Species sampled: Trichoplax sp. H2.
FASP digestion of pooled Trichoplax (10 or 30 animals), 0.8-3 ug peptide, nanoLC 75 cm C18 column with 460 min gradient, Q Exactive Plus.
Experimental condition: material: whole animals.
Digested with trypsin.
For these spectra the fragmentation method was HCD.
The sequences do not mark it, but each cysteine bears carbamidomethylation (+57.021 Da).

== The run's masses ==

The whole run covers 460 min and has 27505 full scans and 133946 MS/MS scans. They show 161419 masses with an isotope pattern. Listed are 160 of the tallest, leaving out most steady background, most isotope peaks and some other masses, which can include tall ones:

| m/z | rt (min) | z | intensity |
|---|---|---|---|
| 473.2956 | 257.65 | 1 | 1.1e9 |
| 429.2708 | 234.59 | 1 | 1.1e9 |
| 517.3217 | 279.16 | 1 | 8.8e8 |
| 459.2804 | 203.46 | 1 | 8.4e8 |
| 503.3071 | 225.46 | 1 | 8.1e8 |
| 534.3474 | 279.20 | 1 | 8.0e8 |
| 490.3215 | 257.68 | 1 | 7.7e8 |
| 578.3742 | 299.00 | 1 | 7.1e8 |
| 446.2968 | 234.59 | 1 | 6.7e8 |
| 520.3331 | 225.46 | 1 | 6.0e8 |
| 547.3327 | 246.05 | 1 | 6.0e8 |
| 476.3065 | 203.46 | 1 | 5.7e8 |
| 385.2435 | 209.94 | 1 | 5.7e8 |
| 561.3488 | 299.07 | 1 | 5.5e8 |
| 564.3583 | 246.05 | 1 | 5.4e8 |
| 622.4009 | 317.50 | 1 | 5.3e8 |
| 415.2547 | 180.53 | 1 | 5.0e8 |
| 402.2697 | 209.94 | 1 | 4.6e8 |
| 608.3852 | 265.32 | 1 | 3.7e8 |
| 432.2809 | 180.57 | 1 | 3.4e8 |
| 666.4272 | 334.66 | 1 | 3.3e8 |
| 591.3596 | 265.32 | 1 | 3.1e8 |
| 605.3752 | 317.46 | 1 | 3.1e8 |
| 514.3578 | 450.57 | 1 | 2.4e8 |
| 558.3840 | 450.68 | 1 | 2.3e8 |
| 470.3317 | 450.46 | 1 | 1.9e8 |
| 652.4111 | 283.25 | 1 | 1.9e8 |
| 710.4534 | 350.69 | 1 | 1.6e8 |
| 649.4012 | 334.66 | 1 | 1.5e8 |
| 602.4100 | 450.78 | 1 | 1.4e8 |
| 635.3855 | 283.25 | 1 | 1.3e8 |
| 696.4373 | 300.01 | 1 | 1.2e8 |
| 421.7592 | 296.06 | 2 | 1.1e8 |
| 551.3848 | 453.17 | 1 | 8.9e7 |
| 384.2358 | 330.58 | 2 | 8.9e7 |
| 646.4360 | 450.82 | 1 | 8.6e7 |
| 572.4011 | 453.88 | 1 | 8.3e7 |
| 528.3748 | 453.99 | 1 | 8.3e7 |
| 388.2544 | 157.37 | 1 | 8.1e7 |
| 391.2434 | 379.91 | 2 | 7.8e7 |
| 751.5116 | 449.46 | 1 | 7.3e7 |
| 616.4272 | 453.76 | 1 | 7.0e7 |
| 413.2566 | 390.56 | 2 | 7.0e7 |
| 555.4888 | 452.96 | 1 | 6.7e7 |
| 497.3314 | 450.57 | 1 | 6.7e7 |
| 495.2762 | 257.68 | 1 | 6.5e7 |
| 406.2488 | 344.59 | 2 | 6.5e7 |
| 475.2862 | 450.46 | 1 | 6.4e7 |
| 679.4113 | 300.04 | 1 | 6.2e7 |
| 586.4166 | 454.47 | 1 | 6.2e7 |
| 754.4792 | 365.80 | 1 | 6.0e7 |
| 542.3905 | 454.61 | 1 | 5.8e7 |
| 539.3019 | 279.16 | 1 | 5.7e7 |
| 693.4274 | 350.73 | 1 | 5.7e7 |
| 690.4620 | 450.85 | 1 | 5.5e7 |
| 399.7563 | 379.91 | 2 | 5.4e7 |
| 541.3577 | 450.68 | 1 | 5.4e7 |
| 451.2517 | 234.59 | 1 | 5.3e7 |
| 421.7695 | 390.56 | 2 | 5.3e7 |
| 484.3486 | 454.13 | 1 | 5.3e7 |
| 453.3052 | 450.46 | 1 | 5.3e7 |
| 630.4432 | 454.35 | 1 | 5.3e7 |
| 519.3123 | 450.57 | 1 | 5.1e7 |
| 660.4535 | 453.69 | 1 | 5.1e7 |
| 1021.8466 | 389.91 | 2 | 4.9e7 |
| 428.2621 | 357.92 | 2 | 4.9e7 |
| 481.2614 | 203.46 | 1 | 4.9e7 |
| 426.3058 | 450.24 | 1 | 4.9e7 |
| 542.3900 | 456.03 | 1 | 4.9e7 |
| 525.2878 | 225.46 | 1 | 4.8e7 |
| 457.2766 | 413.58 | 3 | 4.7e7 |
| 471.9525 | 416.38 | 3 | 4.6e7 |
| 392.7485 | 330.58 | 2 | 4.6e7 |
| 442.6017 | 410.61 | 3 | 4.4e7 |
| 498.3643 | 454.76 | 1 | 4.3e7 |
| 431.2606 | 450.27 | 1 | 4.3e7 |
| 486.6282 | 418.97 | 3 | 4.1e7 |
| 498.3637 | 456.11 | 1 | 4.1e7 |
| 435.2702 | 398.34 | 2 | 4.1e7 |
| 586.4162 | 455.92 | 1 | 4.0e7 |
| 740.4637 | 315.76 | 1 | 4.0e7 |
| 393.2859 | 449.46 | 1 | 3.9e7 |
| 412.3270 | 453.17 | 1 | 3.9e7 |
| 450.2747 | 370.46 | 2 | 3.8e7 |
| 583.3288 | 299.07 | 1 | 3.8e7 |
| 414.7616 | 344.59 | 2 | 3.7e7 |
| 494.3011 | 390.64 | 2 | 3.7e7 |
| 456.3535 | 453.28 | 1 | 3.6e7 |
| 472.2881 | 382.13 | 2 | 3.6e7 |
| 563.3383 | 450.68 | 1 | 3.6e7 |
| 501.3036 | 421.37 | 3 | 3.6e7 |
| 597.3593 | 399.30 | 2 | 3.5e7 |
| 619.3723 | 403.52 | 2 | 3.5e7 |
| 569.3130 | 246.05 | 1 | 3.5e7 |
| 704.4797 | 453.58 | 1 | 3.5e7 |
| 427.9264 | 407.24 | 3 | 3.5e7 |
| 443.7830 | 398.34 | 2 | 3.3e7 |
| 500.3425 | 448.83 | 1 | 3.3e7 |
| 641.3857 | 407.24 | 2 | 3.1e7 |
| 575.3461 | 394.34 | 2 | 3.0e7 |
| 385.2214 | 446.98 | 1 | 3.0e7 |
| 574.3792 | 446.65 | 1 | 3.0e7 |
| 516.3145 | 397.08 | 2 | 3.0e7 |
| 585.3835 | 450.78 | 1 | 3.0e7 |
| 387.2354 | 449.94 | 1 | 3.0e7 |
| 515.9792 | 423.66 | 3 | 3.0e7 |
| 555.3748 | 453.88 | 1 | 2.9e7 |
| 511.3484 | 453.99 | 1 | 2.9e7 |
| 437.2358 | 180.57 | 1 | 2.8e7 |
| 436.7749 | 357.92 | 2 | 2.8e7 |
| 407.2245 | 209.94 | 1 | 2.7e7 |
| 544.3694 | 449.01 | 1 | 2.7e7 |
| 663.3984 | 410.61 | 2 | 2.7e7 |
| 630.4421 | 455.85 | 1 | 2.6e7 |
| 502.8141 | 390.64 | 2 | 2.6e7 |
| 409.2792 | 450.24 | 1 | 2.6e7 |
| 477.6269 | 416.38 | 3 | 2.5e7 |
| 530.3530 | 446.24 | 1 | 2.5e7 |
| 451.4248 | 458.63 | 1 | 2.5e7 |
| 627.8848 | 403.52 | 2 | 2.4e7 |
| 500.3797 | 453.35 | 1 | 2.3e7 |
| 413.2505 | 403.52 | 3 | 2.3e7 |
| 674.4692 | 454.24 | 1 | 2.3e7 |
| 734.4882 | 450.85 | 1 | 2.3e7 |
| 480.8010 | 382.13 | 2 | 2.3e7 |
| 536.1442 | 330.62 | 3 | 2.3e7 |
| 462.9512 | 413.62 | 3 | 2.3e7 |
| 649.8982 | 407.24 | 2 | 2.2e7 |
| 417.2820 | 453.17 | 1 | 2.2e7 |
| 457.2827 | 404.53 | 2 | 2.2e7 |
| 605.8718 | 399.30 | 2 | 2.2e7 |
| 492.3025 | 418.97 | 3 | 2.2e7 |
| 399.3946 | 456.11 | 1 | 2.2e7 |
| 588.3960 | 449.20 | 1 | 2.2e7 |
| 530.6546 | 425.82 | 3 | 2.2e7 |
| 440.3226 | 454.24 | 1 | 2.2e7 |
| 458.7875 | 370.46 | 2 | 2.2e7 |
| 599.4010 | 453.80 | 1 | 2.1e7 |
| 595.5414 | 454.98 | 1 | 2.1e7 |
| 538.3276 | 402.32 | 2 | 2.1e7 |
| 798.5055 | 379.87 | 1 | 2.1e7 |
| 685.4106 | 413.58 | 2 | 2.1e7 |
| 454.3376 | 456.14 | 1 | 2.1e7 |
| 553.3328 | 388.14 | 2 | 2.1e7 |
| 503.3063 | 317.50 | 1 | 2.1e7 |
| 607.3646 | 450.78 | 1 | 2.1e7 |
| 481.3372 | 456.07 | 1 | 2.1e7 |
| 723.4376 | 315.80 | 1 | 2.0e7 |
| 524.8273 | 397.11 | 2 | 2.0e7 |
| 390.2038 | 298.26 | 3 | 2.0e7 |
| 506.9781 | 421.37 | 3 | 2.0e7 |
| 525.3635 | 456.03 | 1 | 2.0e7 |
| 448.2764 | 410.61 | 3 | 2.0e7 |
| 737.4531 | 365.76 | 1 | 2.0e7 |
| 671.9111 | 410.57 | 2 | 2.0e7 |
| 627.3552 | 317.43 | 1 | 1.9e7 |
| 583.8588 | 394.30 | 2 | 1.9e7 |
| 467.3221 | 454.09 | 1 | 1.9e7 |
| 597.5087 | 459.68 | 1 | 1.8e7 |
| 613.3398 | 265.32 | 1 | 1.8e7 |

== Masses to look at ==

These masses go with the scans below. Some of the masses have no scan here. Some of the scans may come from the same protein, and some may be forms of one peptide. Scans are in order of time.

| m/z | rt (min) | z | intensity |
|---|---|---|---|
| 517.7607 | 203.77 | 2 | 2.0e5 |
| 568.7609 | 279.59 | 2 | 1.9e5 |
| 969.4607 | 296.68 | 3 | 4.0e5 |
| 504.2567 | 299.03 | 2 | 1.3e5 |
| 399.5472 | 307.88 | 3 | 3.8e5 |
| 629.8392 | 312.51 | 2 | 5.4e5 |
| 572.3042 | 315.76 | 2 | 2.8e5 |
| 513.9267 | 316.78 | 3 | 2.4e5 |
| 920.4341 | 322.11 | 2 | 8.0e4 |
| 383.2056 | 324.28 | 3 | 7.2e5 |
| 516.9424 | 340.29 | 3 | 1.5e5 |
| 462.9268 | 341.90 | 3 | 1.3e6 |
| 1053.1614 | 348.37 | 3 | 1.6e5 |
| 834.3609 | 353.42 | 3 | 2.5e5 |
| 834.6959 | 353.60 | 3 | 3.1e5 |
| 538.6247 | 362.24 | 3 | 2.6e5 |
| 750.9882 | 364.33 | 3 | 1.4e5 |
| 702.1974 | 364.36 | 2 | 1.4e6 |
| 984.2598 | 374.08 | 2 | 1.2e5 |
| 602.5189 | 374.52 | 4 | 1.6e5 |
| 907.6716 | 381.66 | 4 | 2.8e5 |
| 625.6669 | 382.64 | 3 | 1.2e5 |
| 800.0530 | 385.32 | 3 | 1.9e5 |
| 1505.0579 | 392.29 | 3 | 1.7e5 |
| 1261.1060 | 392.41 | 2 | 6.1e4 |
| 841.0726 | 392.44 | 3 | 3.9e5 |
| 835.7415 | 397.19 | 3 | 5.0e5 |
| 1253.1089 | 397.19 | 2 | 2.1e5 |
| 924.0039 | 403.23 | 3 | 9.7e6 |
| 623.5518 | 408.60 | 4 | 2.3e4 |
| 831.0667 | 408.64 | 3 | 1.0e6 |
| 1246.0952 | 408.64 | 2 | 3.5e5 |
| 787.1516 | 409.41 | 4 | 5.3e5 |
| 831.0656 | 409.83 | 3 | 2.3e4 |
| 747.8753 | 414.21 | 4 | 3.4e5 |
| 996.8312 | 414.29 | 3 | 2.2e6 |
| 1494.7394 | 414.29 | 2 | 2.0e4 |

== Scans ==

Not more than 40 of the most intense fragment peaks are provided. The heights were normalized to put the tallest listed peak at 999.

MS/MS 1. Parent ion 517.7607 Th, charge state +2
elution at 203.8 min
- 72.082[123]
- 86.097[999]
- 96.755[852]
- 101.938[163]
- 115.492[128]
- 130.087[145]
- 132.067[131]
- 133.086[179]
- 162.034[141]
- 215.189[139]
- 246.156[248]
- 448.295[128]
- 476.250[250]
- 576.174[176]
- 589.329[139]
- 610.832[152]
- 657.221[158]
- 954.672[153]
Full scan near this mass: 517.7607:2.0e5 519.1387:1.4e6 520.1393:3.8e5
Match: ENTTLTEAR
ID confidence: 70%
Source protein: Cytochrome P450 (TRIADDRAFT_34712, B3SEV3, Trichoplax adhaerens), if the peptide is right
Fragment assignments:
86.10: L/I immonium
246.16: y2+
476.25: y4+
589.33: y5+

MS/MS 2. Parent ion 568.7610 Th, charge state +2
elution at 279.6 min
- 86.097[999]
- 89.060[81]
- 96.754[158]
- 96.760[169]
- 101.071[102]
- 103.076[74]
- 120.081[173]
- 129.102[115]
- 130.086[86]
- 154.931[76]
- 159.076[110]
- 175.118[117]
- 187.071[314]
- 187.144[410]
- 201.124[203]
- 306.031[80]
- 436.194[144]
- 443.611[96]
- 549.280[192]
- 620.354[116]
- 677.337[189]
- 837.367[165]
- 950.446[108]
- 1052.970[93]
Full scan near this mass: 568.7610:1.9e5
Match: GEICQLTCR
ID confidence: 99%
Source protein: peptidylprolyl isomerase (TRIADDRAFT_51478, B3RJB5, Trichoplax adhaerens)
Fragment assignments:
86.10: L/I immonium
101.07: Q immonium
159.08: a2+
175.12: y1+
187.07: b2+
436.19: y3+
549.28: y4+
677.34: y5+
837.37: y6+
950.45: y7+

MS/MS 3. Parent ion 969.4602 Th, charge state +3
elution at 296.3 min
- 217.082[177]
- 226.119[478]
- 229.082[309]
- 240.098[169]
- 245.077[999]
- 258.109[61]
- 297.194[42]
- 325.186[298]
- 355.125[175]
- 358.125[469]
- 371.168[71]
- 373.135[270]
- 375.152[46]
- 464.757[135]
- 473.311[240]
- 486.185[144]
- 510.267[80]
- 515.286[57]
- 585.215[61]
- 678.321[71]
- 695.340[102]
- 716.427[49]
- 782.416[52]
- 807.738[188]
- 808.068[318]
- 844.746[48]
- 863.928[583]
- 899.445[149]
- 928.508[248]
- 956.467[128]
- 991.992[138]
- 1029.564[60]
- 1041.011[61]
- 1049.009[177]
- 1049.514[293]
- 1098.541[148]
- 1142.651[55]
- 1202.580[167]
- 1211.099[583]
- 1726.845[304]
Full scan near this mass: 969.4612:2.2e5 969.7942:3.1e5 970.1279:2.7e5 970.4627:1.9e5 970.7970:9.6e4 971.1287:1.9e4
Match: [+42.0106]-ADEQPQVNANAPGEGEDITPDKDGGVLK
ID confidence: 99%
Source protein: peptidylprolyl isomerase (TRIADDRAFT_51478, B3RJB5, Trichoplax adhaerens)
Fragment assignments:
217.08: int(DE-CO)
226.12: int(QP)
229.08: b2+
240.10: int(EQ-H2O)
245.08: int(DE)
258.11: int(EQ)
325.19: int(PQV)
355.13: int(DEQ-H2O)
358.13: b3+
371.17: int(NANA)
373.14: int(DEQ)
464.76: y9++
473.31: y5+
486.19: b4+
510.27: int(PQVNA)
515.29: y10++
585.22: int(PGEGED)
716.43: y7+
863.93: y17++
899.45: y18++
928.51: y9+
956.47: y19++
991.99: y20++
1029.56: y10+
1049.01: y21++
1049.51: y21++ 13C
1098.54: y22++
1142.65: y11+
1202.58: y24-NH3++
1211.10: y24++
1726.85: y17+

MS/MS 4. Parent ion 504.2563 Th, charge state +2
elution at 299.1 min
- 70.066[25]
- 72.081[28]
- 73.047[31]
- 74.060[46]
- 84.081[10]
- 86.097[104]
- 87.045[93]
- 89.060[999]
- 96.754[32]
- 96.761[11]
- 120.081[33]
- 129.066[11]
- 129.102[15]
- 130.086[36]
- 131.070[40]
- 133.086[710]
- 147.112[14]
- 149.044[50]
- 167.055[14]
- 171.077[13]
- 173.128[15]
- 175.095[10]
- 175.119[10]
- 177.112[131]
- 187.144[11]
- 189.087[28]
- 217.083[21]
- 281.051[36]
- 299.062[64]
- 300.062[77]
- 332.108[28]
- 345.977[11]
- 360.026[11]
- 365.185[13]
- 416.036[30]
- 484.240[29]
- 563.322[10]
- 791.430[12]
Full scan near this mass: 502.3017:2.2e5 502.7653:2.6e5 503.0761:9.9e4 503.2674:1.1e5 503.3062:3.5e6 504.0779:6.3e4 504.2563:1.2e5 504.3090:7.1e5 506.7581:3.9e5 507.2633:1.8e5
Match: TDDIVVSMK
ID confidence: 90%
Source protein: Calcyclin-binding protein (TRIADDRAFT_30752, B3S8C7, Trichoplax adhaerens)
Fragment assignments:
72.08: V immonium
74.06: a1+
84.08: K-NH3 immonium
86.10: L/I immonium
129.10: y1-H2O+
130.09: y1-NH3+
147.11: y1+
189.09: a2+
217.08: b2+
332.11: b3+
365.19: y3+
563.32: y5+
791.43: y7+

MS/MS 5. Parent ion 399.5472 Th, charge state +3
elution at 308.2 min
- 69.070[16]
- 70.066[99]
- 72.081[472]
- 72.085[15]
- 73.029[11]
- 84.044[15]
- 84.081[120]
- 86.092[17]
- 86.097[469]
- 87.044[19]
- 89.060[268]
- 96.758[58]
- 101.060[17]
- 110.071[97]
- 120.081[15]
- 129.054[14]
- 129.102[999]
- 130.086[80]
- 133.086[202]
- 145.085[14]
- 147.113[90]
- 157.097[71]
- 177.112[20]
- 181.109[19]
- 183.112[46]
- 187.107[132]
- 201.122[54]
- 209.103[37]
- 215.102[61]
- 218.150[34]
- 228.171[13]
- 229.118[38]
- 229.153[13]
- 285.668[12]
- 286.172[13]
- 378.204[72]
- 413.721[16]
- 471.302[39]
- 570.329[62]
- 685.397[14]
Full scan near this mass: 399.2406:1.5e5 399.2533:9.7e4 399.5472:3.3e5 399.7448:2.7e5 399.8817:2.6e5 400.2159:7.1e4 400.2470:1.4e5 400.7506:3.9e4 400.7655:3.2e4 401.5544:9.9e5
Match: GVDVAHATEVAK
ID confidence: 90%
Source protein: small monomeric GTPase (TRIADDRAFT_29518, B3S5R4, Trichoplax adhaerens)
Fragment assignments:
72.08: V immonium
84.04: E-H2O immonium
84.08: K-NH3 immonium
110.07: H immonium
129.10: a2+
130.09: y1-NH3+
147.11: y1+
157.10: b2+
181.11: int(AH-CO)
187.11: int(VD-CO)
201.12: y2-NH3+
209.10: int(AH)
215.10: int(VD)
218.15: y2+
229.12: int(EV)
378.20: y7++
413.72: y8++

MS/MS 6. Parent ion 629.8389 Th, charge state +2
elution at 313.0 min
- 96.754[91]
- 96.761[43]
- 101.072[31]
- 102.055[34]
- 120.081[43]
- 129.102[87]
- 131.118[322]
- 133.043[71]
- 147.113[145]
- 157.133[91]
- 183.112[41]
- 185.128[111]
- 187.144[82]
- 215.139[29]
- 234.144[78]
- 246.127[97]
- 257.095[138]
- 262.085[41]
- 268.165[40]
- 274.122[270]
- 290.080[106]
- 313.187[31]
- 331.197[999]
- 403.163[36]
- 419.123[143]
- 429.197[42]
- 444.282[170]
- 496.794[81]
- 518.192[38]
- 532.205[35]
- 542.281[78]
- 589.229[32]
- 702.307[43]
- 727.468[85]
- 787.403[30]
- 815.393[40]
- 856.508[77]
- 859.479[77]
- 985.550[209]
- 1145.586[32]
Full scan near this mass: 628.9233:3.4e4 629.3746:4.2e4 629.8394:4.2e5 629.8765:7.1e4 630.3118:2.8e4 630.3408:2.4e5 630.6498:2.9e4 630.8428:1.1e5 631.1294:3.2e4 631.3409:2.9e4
Match: ICEEVAIIPSK
ID confidence: 99%
Source protein: Small ribosomal subunit protein eS17 (TRIADDRAFT_37356, B3RRT8, Trichoplax adhaerens)
Fragment assignments:
102.06: E immonium
129.10: y1-H2O+
133.04: C(cam) immonium
147.11: y1+
157.13: int(AI-CO)
185.13: int(AI)
234.14: y2+
246.13: a2+
262.09: int(CE-CO)
274.12: b2+
290.08: int(CE)
313.19: y3-H2O+
331.20: y3+
403.16: b3+
419.12: int(CEE)
429.20: int(EEVA)
444.28: y4+
518.19: int(CEEV)
532.21: b4+
702.31: b6+
727.47: y7+
787.40: a7+
815.39: b7+
856.51: y8+
985.55: y9+
1145.59: y10+

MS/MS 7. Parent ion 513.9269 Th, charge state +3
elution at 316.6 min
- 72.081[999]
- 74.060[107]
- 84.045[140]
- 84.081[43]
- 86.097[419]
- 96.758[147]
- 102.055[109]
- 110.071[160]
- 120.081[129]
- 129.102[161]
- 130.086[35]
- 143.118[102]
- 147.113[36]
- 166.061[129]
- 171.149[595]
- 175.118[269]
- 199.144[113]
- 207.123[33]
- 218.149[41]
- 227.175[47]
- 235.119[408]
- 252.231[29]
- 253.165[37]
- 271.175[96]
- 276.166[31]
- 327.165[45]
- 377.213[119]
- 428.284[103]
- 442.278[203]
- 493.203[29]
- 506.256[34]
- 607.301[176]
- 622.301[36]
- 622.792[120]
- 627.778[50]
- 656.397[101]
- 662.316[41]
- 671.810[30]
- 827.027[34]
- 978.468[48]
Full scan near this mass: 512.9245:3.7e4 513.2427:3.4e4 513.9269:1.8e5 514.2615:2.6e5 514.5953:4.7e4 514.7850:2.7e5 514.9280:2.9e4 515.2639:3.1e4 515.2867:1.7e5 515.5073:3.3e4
Match: VVPHEELETETTR
ID confidence: 99%
Source protein: Enoyl-CoA hydratase domain-containing protein 3, mitochondrial (TRIADDRAFT_27938, B3S2A5, Trichoplax adhaerens)
Fragment assignments:
72.08: V immonium
74.06: T immonium
84.05: E-H2O immonium
86.10: L/I immonium
102.06: E immonium
110.07: H immonium
171.15: a2+
175.12: y1+
199.14: b2+
207.12: int(PH-CO)
235.12: int(PH)
276.17: y2+
377.21: y3+
493.20: int(PHEE)
506.26: y4+
607.30: y5+
622.79: y10++
662.32: y11-H2O++
978.47: y8+

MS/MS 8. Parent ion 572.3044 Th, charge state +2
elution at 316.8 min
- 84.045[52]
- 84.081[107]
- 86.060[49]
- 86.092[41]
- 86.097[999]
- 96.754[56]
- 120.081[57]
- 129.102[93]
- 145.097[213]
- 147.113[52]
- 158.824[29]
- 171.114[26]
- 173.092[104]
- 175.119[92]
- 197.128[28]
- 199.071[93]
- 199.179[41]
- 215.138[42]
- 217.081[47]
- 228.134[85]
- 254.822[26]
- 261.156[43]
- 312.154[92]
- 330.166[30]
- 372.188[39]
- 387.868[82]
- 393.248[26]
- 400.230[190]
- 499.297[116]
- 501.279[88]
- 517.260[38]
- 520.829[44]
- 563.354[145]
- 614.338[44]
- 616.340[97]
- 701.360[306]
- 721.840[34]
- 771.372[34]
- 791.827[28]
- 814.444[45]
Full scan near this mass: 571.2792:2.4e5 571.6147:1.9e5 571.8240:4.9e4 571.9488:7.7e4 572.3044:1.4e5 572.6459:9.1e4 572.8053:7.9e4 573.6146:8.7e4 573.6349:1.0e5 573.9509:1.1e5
Match: ESLLSDVPAGR
ID confidence: 99%
Source protein: UDP-glucose:glycoprotein glucosyltransferase 1 (TRIADDRAFT_52234, B3RM47, Trichoplax adhaerens)
Fragment assignments:
84.05: E-H2O immonium
86.10: L/I immonium
175.12: y1+
197.13: int(VP)
199.07: b2-H2O+
217.08: b2+
312.15: b3-H2O+
330.17: b3+
400.23: y4+
499.30: y5+
701.36: y7+
814.44: y8+

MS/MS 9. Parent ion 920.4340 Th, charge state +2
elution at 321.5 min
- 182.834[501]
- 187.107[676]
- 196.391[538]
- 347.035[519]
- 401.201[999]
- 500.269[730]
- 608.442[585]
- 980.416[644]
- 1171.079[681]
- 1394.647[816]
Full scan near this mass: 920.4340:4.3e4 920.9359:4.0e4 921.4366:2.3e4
Match: VSVDVVNFGEDTSNTEK
ID confidence: 90%
Source protein: 26S proteasome non-ATPase regulatory subunit 4 (TRIADDRAFT_36585, B3S8Y1, Trichoplax adhaerens)
Fragment assignments:
187.11: b2+
401.20: b4+
500.27: b5+
980.42: y9+

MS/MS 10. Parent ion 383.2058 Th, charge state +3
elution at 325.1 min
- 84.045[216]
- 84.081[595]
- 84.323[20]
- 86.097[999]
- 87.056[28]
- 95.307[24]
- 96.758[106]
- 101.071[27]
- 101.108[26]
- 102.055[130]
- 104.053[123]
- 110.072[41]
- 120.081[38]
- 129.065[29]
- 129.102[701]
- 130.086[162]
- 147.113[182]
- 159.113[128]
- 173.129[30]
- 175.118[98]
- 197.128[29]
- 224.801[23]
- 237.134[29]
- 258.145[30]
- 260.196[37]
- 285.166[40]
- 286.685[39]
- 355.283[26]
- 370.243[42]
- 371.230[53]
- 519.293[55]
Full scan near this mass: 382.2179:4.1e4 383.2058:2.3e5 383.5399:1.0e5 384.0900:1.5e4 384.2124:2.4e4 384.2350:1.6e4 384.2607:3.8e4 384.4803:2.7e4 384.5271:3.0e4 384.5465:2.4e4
Match: none found

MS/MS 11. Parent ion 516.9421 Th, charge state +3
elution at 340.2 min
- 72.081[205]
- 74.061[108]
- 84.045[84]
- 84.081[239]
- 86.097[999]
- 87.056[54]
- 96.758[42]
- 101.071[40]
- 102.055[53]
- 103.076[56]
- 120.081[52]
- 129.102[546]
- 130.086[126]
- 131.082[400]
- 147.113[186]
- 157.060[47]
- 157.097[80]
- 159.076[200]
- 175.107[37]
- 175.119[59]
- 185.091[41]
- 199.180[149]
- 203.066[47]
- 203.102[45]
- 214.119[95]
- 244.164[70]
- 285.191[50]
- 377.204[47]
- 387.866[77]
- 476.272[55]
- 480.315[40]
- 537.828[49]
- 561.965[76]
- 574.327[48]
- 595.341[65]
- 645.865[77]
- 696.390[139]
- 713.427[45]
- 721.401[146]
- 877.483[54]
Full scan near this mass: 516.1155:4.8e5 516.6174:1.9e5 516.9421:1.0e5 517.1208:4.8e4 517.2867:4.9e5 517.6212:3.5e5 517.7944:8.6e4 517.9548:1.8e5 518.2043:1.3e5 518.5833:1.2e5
Match: SDSAKQELTLVTEK
ID confidence: 90%
Source protein: Enoyl-CoA hydratase domain-containing protein 3, mitochondrial (TRIADDRAFT_27938, B3S2A5, Trichoplax adhaerens)
Fragment assignments:
72.08: V immonium
74.06: y1++
84.05: E-H2O immonium
84.08: K-NH3 immonium
86.10: L/I immonium
101.07: Q immonium
102.06: E immonium
129.10: y1-H2O+
130.09: y1-NH3+
147.11: y1+
203.07: b2+
377.20: y3+
476.27: y4+

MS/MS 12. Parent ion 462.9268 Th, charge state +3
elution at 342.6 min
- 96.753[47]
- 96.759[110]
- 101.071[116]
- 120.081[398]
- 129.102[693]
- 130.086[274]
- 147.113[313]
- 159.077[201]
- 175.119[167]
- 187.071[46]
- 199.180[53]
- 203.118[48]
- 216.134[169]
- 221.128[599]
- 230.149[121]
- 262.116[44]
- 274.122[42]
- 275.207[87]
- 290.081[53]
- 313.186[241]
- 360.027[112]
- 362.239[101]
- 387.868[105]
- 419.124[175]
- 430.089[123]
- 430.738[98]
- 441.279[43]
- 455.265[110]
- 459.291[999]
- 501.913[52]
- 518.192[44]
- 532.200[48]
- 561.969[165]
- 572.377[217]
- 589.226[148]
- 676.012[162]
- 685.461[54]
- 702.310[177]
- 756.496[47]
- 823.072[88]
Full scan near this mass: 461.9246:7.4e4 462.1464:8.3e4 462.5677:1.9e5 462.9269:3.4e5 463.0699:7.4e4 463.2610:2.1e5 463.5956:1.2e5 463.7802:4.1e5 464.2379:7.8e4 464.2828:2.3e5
Compared with scan 6, this peptide measures about 128.10 Da heavier. Recurring here: that scan's b2+, b4+, b6+ and y1+. Moved by the same mass: scan 6's y2+ to 362.24 (y3+ here), y3+ to 459.29 (y4+ here), y4+ to 572.38 (y5+ here).
Match: ICEEVAIIPSKK
ID confidence: 99%
Source protein: Small ribosomal subunit protein eS17 (TRIADDRAFT_37356, B3RRT8, Trichoplax adhaerens)
Fragment assignments:
129.10: y1-H2O+
130.09: y1-NH3+
147.11: y1+
230.15: y4++
274.12: b2+
275.21: y2+
313.19: int(PSK)
362.24: y3+
419.12: int(CEE)
441.28: y4-H2O+
459.29: y4+
518.19: int(CEEV)
532.20: b4+
572.38: y5+
685.46: y6+
702.31: b6+
756.50: y7+

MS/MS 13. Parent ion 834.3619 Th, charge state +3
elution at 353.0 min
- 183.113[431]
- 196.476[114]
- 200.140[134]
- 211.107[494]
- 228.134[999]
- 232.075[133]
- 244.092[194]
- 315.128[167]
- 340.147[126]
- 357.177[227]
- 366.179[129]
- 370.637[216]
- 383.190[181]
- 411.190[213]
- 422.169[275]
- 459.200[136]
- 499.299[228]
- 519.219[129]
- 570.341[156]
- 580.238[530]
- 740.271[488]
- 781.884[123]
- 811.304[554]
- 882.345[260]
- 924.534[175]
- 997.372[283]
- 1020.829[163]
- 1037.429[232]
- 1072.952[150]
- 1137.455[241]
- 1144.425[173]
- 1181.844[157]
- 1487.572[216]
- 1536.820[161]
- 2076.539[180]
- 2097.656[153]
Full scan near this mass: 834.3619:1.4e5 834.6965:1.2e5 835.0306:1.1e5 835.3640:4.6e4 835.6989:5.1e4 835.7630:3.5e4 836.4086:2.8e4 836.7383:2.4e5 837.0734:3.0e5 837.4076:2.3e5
Match: LNEAACNLKIDDFDAACSACDK
ID confidence: 99%
Source protein: peptidylprolyl isomerase (TRIADDRAFT_51478, B3RJB5, Trichoplax adhaerens)
Fragment assignments:
200.14: a2+
211.11: b2-NH3+
228.13: b2+
232.08: int(AC)
244.09: int(NE)
315.13: int(NEA)
340.15: b3-NH3+
357.18: b3+
370.64: y6++
411.19: b4-NH3+
422.17: y3+
459.20: int(ACNL)
580.24: y5+
740.27: y6+
811.30: y7+
882.35: y8+
997.37: y9+
1037.43: y18++
1072.95: y19++
1144.43: y10+
1487.57: y13+

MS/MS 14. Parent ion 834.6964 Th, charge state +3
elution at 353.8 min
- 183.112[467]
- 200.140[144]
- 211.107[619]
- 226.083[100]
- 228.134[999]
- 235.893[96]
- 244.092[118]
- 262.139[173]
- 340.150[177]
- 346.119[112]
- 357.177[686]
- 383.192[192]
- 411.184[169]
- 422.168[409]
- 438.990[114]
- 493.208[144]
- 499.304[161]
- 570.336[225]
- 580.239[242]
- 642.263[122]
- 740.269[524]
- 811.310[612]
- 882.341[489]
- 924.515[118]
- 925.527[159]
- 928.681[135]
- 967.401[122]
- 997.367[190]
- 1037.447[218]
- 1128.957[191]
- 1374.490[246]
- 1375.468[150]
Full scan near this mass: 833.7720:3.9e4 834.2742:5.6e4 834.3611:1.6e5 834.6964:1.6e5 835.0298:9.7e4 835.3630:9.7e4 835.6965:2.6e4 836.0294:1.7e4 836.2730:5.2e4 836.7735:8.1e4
Match: LNEAACNLKIDDFDAACSACDK as its M+1 isotope
ID confidence: 99%
Source protein: peptidylprolyl isomerase (TRIADDRAFT_51478, B3RJB5, Trichoplax adhaerens)
Fragment assignments:
200.14: a2+
211.11: b2-NH3+
226.08: int(NE-H2O)
228.13: b2+
244.09: int(NE)
262.14: y2+
340.15: b3-NH3+
346.12: int(ACN)
357.18: b3+
411.18: b4-NH3+
422.17: y3+
493.21: y4+
580.24: y5+
740.27: y6+
811.31: y7+
882.34: y8+
997.37: y9+
1037.45: y18++
1128.96: y20-NH3++
1374.49: y12+

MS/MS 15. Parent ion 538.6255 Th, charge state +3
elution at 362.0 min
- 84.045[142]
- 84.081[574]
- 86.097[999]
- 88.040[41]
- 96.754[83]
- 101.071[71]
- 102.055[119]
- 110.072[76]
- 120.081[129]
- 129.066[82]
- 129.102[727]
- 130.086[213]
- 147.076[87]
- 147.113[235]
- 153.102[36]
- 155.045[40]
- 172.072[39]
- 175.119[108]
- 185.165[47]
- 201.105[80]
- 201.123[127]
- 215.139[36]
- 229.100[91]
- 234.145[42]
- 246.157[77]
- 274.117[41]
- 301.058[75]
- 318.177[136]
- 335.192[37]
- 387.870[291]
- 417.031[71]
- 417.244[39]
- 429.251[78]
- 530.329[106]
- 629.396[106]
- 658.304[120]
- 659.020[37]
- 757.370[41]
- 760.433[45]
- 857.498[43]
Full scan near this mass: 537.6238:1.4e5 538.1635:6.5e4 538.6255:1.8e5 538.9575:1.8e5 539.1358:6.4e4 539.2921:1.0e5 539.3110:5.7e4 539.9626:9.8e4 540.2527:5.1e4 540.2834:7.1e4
Match: VKDAEDVPMVLVGNK
ID confidence: 99%
Source protein: small monomeric GTPase (TRIADDRAFT_29518, B3S5R4, Trichoplax adhaerens)
Fragment assignments:
84.05: E-H2O immonium
84.08: K-NH3 immonium
86.10: L/I immonium
88.04: D immonium
102.06: E immonium
129.10: y1-H2O+
130.09: y1-NH3+
147.11: y1+
318.18: y3+
417.24: y4+
429.25: y8++
530.33: y5+
629.40: y6+
658.30: b6+
757.37: b7+
760.43: y7+
857.50: y8+

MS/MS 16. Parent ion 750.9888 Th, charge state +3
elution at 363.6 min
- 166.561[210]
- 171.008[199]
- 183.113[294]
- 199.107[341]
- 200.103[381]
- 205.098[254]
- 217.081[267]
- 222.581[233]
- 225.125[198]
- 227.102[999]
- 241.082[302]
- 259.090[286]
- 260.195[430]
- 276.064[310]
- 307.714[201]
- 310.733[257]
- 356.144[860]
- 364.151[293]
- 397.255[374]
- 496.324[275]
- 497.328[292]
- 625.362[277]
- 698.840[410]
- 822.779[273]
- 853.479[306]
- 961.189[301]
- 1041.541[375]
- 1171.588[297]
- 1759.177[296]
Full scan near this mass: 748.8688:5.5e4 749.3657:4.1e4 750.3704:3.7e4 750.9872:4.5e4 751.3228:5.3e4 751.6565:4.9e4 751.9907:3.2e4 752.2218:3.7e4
Match: CDSEFDTPEEGMEVEVHIK
ID confidence: 90%
Source protein: peptidylprolyl isomerase (TRIADDRAFT_51478, B3RJB5, Trichoplax adhaerens)
Fragment assignments:
260.20: y2+
276.06: b2+
356.14: int(PEE)
364.15: int(SEF)
397.26: y3+
496.32: y4+
625.36: y5+
698.84: y12++
853.48: y7+
1041.54: y9+

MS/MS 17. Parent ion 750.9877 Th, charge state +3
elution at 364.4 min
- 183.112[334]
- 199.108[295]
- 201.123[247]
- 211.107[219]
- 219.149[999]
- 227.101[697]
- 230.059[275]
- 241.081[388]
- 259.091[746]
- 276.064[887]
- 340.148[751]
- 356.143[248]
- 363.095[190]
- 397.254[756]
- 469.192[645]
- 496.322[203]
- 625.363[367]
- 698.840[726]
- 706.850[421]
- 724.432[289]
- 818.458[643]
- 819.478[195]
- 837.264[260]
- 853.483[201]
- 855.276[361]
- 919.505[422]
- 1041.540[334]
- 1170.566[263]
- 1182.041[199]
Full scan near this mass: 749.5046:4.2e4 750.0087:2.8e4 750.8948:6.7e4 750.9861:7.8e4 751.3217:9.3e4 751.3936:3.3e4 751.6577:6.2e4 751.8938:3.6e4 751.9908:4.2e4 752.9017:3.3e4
The same precursor as scan 16. The peaks in common include that scan's b2+, y3+, y4+, y5+, y9+ and y12++.
Match: CDSEFDTPEEGMEVEVHIK
ID confidence: 99%
Source protein: peptidylprolyl isomerase (TRIADDRAFT_51478, B3RJB5, Trichoplax adhaerens)
Fragment assignments:
276.06: b2+
356.14: int(PEE)
363.10: b3+
397.25: y3+
496.32: y4+
625.36: y5+
698.84: y12++
724.43: y6+
837.26: b7-H2O+
855.28: b7+
1041.54: y9+
1170.57: y10+

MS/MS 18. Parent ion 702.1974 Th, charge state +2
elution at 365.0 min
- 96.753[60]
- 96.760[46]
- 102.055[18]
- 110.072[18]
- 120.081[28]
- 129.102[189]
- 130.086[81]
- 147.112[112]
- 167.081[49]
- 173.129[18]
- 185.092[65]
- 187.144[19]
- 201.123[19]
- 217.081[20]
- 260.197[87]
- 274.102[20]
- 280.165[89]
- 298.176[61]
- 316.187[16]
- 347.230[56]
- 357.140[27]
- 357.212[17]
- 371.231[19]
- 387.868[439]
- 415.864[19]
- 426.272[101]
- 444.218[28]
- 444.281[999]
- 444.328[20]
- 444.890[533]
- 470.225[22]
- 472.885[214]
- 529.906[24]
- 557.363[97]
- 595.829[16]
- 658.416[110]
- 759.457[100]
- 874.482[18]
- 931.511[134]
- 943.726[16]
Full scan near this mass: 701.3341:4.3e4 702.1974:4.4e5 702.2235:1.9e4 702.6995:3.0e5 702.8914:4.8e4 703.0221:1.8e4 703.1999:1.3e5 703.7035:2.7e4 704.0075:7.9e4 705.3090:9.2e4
Match: no reliable match

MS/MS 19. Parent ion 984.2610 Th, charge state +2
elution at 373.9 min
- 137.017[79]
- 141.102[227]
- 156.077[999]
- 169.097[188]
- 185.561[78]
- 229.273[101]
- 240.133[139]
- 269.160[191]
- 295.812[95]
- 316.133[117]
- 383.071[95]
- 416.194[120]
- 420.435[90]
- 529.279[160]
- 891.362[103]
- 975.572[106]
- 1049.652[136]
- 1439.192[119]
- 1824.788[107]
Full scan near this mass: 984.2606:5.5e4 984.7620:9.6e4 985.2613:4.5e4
Match: none found

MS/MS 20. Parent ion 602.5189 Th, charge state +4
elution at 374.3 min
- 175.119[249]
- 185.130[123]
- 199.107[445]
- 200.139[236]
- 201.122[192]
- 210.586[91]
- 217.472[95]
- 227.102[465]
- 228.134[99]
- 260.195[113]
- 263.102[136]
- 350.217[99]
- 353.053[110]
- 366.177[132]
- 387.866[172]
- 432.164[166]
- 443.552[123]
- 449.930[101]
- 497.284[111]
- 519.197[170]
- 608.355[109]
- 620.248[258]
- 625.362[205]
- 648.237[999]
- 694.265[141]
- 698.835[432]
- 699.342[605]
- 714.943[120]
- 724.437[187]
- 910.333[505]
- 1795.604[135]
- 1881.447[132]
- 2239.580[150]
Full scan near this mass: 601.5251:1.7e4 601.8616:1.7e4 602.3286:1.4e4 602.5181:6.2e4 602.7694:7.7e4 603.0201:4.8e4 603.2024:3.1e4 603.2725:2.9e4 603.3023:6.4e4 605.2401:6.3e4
Relative to scan 16, the neutral mass is about 156.10 Da heavier. The peaks in common include scan 16's y2+, y5+ and y12++. Shifted by that mass: that scan's b2+ to 432.16 (b3+ here).
Match: RCDSEFDTPEEGMEVEVHIK
ID confidence: 90%
Source protein: peptidylprolyl isomerase (TRIADDRAFT_51478, B3RJB5, Trichoplax adhaerens)
Fragment assignments:
260.20: y2+
350.22: int(VHI)
366.18: int(EVH)
432.16: b3+
519.20: b4+
625.36: y5+
648.24: b5+
698.84: y12++
699.34: y12++ 13C
724.44: y6+
910.33: b7+

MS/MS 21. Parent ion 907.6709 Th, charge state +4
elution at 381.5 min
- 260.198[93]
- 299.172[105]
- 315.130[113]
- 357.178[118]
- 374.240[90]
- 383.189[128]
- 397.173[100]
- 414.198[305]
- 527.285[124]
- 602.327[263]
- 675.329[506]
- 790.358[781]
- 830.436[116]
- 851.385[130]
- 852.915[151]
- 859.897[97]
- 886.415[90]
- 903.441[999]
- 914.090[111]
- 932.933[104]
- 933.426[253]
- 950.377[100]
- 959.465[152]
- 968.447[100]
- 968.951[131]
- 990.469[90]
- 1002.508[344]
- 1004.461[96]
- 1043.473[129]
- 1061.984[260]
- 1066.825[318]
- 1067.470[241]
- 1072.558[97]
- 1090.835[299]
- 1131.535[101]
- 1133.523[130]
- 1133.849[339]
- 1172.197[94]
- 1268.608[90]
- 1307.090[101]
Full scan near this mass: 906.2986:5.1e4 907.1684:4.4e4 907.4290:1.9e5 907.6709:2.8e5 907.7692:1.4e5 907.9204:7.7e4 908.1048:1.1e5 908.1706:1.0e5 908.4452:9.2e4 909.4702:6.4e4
Match: LNEAACNLKIDDFDAACSACDKALELDNNNIK as its M+2 isotope
ID confidence: 90%
Source protein: peptidylprolyl isomerase (TRIADDRAFT_51478, B3RJB5, Trichoplax adhaerens)
Fragment assignments:
260.20: y2+
315.13: int(NEA)
357.18: b3+
374.24: y3+
602.33: y5+
830.44: y7+
852.92: y15++
886.42: b8+
914.09: y24+++
932.93: y16++
968.45: y17++
968.95: y17++ 13C
1066.83: y28+++
1072.56: y9+
1133.52: y30+++
1133.85: y30+++ 13C

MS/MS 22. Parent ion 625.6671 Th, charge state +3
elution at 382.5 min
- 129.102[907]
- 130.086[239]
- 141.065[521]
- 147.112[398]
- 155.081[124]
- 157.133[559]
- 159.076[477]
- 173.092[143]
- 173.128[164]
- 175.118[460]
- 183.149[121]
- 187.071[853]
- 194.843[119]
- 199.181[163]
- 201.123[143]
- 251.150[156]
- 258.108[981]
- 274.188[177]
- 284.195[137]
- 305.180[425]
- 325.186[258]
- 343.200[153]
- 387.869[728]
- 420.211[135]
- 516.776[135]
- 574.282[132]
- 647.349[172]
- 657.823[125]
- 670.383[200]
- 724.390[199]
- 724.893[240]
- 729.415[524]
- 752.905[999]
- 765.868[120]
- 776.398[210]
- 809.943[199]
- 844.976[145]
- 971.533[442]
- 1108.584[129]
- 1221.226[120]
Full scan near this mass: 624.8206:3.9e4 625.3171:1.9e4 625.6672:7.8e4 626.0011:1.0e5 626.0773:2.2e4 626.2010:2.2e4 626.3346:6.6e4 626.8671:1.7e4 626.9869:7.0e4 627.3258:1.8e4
Match: ADAIGPLEHLEPVIDGTK
ID confidence: 99%
Source protein: Uncharacterized protein (TRIADDRAFT_56229, B3RXJ2, Trichoplax adhaerens)
Fragment assignments:
129.10: y1-H2O+
130.09: y1-NH3+
147.11: y1+
155.08: int(GP)
159.08: a2+
187.07: b2+
251.15: int(HL)
258.11: b3+
305.18: y3+
420.21: y4+
724.39: y13++
724.89: y13++ 13C
729.42: y7+
752.91: y14++
844.98: y16++
971.53: y9+
1108.58: y10+

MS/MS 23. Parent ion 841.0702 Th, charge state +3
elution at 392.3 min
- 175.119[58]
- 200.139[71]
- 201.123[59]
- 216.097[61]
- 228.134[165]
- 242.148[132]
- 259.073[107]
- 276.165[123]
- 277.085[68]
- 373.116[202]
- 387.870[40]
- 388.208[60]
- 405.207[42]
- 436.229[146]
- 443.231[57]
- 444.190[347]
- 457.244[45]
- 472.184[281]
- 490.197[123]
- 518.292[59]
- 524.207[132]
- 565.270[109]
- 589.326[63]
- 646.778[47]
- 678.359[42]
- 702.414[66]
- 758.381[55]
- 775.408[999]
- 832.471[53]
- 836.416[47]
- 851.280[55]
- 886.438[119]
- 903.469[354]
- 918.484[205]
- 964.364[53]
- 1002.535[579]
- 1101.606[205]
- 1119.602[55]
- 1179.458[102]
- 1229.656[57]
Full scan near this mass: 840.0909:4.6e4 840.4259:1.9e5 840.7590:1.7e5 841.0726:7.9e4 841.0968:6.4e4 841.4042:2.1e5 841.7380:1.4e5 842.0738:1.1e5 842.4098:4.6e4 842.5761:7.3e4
Match: EM[+15.9949]NVMDDITNLQVVQPIENFR
ID confidence: 99%
Source protein: Small ribosomal subunit protein eS17 (TRIADDRAFT_37356, B3RRT8, Trichoplax adhaerens)
Fragment assignments:
175.12: y1+
200.14: int(NL-CO)
216.10: int(TN)
228.13: int(NL)
242.15: int(LQ)
259.07: b2-H2O+
277.09: b2+
373.12: b3-H2O+
388.21: y6++
436.23: y3+
443.23: y7-H2O++
472.18: b4-H2O+
490.20: b4+
565.27: y4+
678.36: y5+
758.38: y6-NH3+
775.41: y6+
851.28: b7+
886.44: y7-NH3+
903.47: y7+
964.36: b8+
1002.54: y8+
1101.61: y9+
1179.46: b10+
1229.66: y10+
Likely also present: GIKNPQGEDVFESSLSELALETR/3 at m/z 840.42, with y2+ 276.17, y3+ 405.21, y4+ 518.29, y5+ 589.33, y6+ 702.41, y8+ 918.48

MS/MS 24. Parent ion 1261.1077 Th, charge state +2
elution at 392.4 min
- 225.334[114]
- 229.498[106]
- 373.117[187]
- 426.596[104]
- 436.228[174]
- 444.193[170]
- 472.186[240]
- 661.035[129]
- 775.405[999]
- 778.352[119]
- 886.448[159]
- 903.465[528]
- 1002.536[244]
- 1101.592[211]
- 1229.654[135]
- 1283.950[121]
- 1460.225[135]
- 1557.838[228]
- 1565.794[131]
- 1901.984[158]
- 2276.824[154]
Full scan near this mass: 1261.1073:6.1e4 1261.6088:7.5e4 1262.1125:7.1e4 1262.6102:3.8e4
The same neutral mass as scan 23, in a different charge state and at about the same time. Recurring here: that scan's y3+, y6+, y7+, y8+, y9+ and y10+.
Match: EM[+15.9949]NVMDDITNLQVVQPIENFR
ID confidence: 90%
Source protein: Small ribosomal subunit protein eS17 (TRIADDRAFT_37356, B3RRT8, Trichoplax adhaerens)
Fragment assignments:
373.12: b3-H2O+
436.23: y3+
472.19: b4-H2O+
775.41: y6+
886.45: y7-NH3+
903.47: y7+
1002.54: y8+
1101.59: y9+
1229.65: y10+
1557.84: y13+

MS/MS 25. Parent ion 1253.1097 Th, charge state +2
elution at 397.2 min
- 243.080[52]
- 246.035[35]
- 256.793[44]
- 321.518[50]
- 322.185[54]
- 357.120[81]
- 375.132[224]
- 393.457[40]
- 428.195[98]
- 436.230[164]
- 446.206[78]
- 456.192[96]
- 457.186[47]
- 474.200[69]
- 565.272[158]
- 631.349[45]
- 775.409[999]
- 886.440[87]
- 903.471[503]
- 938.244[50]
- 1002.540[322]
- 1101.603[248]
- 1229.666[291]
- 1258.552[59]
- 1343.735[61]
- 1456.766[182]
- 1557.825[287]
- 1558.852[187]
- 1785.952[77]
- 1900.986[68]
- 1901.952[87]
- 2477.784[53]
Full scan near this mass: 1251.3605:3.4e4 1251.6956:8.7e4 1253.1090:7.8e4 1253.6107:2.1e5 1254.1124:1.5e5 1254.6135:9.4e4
Relative to scan 23, the neutral mass is about 15.98 Da lighter. The peaks in common include scan 23's y3+, y4+, y6+, y7+, y8+, y9+ and y10+. Moved by the same mass: that scan's b4+ to 474.20.
Match: EMNVMDDITNLQVVQPIENFR
ID confidence: 99%
Source protein: Small ribosomal subunit protein eS17 (TRIADDRAFT_37356, B3RRT8, Trichoplax adhaerens)
Fragment assignments:
243.08: b2-H2O+
322.19: y2+
357.12: b3-H2O+
375.13: b3+
436.23: y3+
446.21: a4+
456.19: b4-H2O+
474.20: b4+
565.27: y4+
775.41: y6+
886.44: y7-NH3+
903.47: y7+
1002.54: y8+
1101.60: y9+
1229.67: y10+
1258.55: b11-H2O+
1456.77: y12+
1557.83: y13+
1785.95: y15+
1900.99: y16+

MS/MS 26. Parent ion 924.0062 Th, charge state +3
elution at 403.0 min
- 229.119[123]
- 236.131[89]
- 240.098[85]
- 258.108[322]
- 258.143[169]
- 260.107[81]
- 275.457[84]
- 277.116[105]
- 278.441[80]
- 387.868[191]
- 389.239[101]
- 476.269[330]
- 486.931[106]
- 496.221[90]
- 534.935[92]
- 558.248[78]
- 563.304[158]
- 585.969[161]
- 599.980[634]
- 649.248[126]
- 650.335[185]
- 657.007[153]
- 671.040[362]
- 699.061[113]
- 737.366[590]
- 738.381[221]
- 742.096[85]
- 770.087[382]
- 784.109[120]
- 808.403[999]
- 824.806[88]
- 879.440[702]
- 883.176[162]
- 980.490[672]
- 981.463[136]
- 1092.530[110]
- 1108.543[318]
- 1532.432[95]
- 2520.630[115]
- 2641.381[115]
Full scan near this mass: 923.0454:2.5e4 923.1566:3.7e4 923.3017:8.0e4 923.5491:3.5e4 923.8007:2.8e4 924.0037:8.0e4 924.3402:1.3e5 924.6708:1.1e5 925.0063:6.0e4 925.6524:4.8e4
Match: no confident match

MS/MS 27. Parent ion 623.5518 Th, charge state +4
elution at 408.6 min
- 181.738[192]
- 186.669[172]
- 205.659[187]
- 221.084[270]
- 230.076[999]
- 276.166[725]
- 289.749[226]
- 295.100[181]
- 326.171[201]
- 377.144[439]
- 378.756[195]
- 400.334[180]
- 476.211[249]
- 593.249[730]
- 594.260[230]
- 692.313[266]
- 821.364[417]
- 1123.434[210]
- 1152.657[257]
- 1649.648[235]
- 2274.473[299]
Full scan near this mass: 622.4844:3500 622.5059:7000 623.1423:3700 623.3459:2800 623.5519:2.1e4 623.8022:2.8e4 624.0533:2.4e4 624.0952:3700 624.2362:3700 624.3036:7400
Match: DNFVPEVSELAQEVIEVDSDTR
ID confidence: 90%
Source protein: Small ribosomal subunit protein eS17 (TRIADDRAFT_37356, B3RRT8, Trichoplax adhaerens)
Fragment assignments:
230.08: b2+
276.17: y2+
326.17: int(VPE)
377.14: b3+
476.21: b4+
593.25: y5+
692.31: y6+
821.36: y7+

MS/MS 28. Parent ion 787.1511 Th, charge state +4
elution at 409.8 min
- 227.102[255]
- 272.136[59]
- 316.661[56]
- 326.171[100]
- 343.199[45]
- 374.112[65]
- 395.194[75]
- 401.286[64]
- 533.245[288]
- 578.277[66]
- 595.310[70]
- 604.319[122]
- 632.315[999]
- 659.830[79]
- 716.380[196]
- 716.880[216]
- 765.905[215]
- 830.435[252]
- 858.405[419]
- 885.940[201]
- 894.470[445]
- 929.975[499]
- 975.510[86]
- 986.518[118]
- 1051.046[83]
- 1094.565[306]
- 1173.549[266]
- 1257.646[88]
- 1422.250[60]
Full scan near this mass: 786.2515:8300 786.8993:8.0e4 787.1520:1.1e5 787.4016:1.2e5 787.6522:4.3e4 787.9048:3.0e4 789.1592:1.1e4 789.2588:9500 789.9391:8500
Match: RDNFVPEVSELAQEVIEVDSDTRDLLR as its M+1 isotope
ID confidence: 99%
Source protein: Small ribosomal subunit protein eS17 (TRIADDRAFT_37356, B3RRT8, Trichoplax adhaerens)
Fragment assignments:
227.10: int(PE)
272.14: b2+
316.66: b5++
326.17: int(VPE)
401.29: y3+
533.25: b4+
578.28: b10-H2O++
595.31: y10++
604.32: a5+
632.32: b5+
659.83: y11++
716.38: y12++
716.88: y12++ 13C
765.91: y13++
830.44: y14++
858.41: b7+
885.94: y15-NH3++
894.47: y15++
929.98: y16++
975.51: y8+
986.52: y17++
1051.05: y18++
1094.57: y19++
1173.55: b10+

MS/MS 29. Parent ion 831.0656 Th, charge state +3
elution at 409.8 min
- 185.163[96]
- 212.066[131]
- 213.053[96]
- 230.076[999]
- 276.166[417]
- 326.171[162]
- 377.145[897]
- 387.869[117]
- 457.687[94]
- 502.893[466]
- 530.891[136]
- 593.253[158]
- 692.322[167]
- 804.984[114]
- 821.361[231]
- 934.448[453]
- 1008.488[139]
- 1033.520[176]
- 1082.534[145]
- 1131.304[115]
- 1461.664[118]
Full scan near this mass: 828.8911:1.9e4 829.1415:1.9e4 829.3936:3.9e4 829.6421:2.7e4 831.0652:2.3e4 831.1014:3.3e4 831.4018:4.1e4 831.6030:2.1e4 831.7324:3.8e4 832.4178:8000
The same neutral mass as scan 27, in a different charge state. Recurring here: that scan's b2+, b3+, y2+, y5+, y6+ and y7+.
Match: DNFVPEVSELAQEVIEVDSDTR
ID confidence: 90%
Source protein: Small ribosomal subunit protein eS17 (TRIADDRAFT_37356, B3RRT8, Trichoplax adhaerens)
Fragment assignments:
212.07: b2-H2O+
213.05: b2-NH3+
230.08: b2+
276.17: y2+
326.17: int(VPE)
377.15: b3+
593.25: y5+
692.32: y6+
821.36: y7+
934.45: y8+
1008.49: y18++
1033.52: y9+

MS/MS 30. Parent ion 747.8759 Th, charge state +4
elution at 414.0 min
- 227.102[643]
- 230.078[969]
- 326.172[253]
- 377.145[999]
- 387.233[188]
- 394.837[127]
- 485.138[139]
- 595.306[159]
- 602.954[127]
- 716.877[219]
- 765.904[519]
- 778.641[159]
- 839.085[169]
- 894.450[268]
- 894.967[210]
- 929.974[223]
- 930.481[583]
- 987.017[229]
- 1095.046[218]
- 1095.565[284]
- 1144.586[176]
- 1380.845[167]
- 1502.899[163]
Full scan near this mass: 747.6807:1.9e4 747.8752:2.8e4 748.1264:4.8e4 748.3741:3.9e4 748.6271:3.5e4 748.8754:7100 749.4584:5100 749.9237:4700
Match: DNFVPEVSELAQEVIEVDSDTRDLLR
ID confidence: 90%
Source protein: Small ribosomal subunit protein eS17 (TRIADDRAFT_37356, B3RRT8, Trichoplax adhaerens)
Fragment assignments:
227.10: int(PE)
230.08: b2+
326.17: int(VPE)
377.15: b3+
387.23: y6++
595.31: y10++
765.90: y13++
894.45: y15++
929.97: y16++

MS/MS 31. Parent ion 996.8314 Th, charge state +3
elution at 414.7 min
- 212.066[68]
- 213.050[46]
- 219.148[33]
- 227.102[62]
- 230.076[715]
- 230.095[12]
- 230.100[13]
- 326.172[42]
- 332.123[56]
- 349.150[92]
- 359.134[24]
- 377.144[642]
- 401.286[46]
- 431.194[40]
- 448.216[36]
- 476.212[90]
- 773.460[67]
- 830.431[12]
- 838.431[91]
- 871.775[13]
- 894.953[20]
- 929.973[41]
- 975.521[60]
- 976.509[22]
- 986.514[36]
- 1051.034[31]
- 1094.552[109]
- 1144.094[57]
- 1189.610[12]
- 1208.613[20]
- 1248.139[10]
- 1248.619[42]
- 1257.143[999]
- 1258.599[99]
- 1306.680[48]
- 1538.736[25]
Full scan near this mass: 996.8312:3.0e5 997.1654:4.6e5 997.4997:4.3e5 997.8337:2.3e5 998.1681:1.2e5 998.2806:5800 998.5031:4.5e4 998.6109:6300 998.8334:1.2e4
Same neutral mass as scan 30, in a different charge state. Recurring here: that scan's b2+, b3+ and y16++.
Match: DNFVPEVSELAQEVIEVDSDTRDLLR
ID confidence: 99%
Source protein: Small ribosomal subunit protein eS17 (TRIADDRAFT_37356, B3RRT8, Trichoplax adhaerens)
Fragment assignments:
212.07: b2-H2O+
213.05: b2-NH3+
227.10: int(PE)
230.08: b2+
326.17: int(VPE)
349.15: a3+
359.13: b3-H2O+
377.14: b3+
401.29: y3+
448.22: a4+
476.21: b4+
773.46: y6+
830.43: y14++
929.97: y16++
975.52: y8+
986.51: y17++
1051.03: y18++
1094.55: y19++
1144.09: y20++
1189.61: y10+
1208.61: y21++
1248.14: y22-H2O++
1248.62: y22-NH3++
1257.14: y22++
1306.68: y23++

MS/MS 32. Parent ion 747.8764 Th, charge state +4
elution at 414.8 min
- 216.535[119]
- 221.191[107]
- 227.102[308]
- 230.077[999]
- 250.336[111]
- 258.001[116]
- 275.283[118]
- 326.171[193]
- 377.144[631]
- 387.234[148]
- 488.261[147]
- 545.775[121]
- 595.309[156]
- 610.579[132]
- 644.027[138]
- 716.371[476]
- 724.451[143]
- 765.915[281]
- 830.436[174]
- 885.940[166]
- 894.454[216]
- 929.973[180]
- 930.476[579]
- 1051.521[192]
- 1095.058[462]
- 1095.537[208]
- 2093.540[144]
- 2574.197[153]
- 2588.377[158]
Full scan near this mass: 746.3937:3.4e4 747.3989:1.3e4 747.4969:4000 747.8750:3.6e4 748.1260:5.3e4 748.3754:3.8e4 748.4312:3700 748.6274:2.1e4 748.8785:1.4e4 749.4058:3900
Same precursor as scan 30. Recurring here: scan 30's b2+, b3+, y6++, y10++, y13++, y15++ and y16++.
Match: DNFVPEVSELAQEVIEVDSDTRDLLR
ID confidence: 90%
Source protein: Small ribosomal subunit protein eS17 (TRIADDRAFT_37356, B3RRT8, Trichoplax adhaerens)
Fragment assignments:
227.10: int(PE)
230.08: b2+
326.17: int(VPE)
377.14: b3+
387.23: y6++
488.26: y8++
545.78: y9++
595.31: y10++
716.37: y12++
765.92: y13++
830.44: y14++
885.94: y15-NH3++
894.45: y15++
929.97: y16++

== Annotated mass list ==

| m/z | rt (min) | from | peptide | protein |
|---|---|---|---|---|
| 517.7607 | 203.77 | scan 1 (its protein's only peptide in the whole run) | ENTTLTEAR (uncertain) | Cytochrome P450 (B3SEV3), if the peptide is right (rests on one peptide) |
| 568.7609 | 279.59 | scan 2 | GEICQLTCR | peptidylprolyl isomerase (B3RJB5) |
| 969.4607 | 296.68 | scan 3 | [+42.0106]-ADEQPQVNANAPGEGEDITPDKDGGVLK | peptidylprolyl isomerase (B3RJB5) |
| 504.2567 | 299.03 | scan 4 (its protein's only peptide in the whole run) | TDDIVVSMK | Calcyclin-binding protein (B3S8C7) (rests on one peptide) |
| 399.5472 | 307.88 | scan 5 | GVDVAHATEVAK | small monomeric GTPase (B3S5R4) |
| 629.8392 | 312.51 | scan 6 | ICEEVAIIPSK | Small ribosomal subunit protein eS17 (B3RRT8) |
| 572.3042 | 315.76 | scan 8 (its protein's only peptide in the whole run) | ESLLSDVPAGR | UDP-glucose:glycoprotein glucosyltransferase 1 (B3RM47) (rests on one peptide) |
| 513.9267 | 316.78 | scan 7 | VVPHEELETETTR | Enoyl-CoA hydratase domain-containing protein 3, mitochondrial (B3S2A5) |
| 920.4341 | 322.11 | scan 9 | VSVDVVNFGEDTSNTEK | 26S proteasome non-ATPase regulatory subunit 4 (B3S8Y1) |
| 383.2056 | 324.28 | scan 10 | unassigned | - |
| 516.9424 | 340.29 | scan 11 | SDSAKQELTLVTEK | Enoyl-CoA hydratase domain-containing protein 3, mitochondrial (B3S2A5) |
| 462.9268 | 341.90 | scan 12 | ICEEVAIIPSKK | Small ribosomal subunit protein eS17 (B3RRT8) |
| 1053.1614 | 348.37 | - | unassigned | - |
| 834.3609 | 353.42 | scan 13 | LNEAACNLKIDDFDAACSACDK | peptidylprolyl isomerase (B3RJB5) |
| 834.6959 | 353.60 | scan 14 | LNEAACNLKIDDFDAACSACDK as its M+1 isotope | peptidylprolyl isomerase (B3RJB5) |
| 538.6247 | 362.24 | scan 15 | VKDAEDVPMVLVGNK | small monomeric GTPase (B3S5R4) |
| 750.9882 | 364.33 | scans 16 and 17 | CDSEFDTPEEGMEVEVHIK | peptidylprolyl isomerase (B3RJB5) |
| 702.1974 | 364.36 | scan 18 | unassigned | - |
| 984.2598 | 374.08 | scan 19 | unassigned | - |
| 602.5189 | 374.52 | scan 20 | RCDSEFDTPEEGMEVEVHIK | peptidylprolyl isomerase (B3RJB5) |
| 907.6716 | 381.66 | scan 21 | LNEAACNLKIDDFDAACSACDKALELDNNNIK as its M+2 isotope | peptidylprolyl isomerase (B3RJB5) |
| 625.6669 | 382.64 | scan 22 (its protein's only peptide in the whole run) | ADAIGPLEHLEPVIDGTK | Uncharacterized protein (B3RXJ2) (rests on one peptide) |
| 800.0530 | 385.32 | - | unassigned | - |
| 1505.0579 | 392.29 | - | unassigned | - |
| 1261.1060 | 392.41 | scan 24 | EM[+15.9949]NVMDDITNLQVVQPIENFR | Small ribosomal subunit protein eS17 (B3RRT8) |
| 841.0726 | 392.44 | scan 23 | EM[+15.9949]NVMDDITNLQVVQPIENFR | Small ribosomal subunit protein eS17 (B3RRT8) |
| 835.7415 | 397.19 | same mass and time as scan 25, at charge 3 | EMNVMDDITNLQVVQPIENFR | Small ribosomal subunit protein eS17 (B3RRT8) |
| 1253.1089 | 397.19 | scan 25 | EMNVMDDITNLQVVQPIENFR | Small ribosomal subunit protein eS17 (B3RRT8) |
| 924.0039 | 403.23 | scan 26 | unassigned | - |
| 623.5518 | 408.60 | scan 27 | DNFVPEVSELAQEVIEVDSDTR | Small ribosomal subunit protein eS17 (B3RRT8) |
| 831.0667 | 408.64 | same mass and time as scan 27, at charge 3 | DNFVPEVSELAQEVIEVDSDTR | Small ribosomal subunit protein eS17 (B3RRT8) |
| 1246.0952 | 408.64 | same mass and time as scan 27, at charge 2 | DNFVPEVSELAQEVIEVDSDTR | Small ribosomal subunit protein eS17 (B3RRT8) |
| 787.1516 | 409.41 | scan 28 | RDNFVPEVSELAQEVIEVDSDTRDLLR as its M+1 isotope | Small ribosomal subunit protein eS17 (B3RRT8) |
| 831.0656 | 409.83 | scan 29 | DNFVPEVSELAQEVIEVDSDTR | Small ribosomal subunit protein eS17 (B3RRT8) |
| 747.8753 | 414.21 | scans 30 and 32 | DNFVPEVSELAQEVIEVDSDTRDLLR | Small ribosomal subunit protein eS17 (B3RRT8) |
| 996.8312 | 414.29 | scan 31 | DNFVPEVSELAQEVIEVDSDTRDLLR | Small ribosomal subunit protein eS17 (B3RRT8) |
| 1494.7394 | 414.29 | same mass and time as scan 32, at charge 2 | DNFVPEVSELAQEVIEVDSDTRDLLR | Small ribosomal subunit protein eS17 (B3RRT8) |

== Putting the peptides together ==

- Scans 2, 3, 13, 14, 16, 17, 20 and 21: 6 peptides of peptidylprolyl isomerase (TRIADDRAFT_51478, B3RJB5, Trichoplax adhaerens). These scans cover residues 2-29, 94-102, 149-168 and 316-347 of its 441 residues.
- Scans 5 and 15: 2 peptides of small monomeric GTPase (TRIADDRAFT_29518, B3S5R4, Trichoplax adhaerens). These scans cover residues 103-117 and 124-135 of its 171 residues.
- Scans 6, 12, 23, 24, 25, 27, 28, 29, 30, 31 and 32: 6 peptides of Small ribosomal subunit protein eS17 (TRIADDRAFT_37356, B3RRT8, Trichoplax adhaerens). These scans cover residues 34-45 and 81-128 of its 135 residues.
- Scans 7 and 11: 2 peptides of Enoyl-CoA hydratase domain-containing protein 3, mitochondrial (TRIADDRAFT_27938, B3S2A5, Trichoplax adhaerens). These scans cover residues 2-15 and 185-197 of its 262 residues.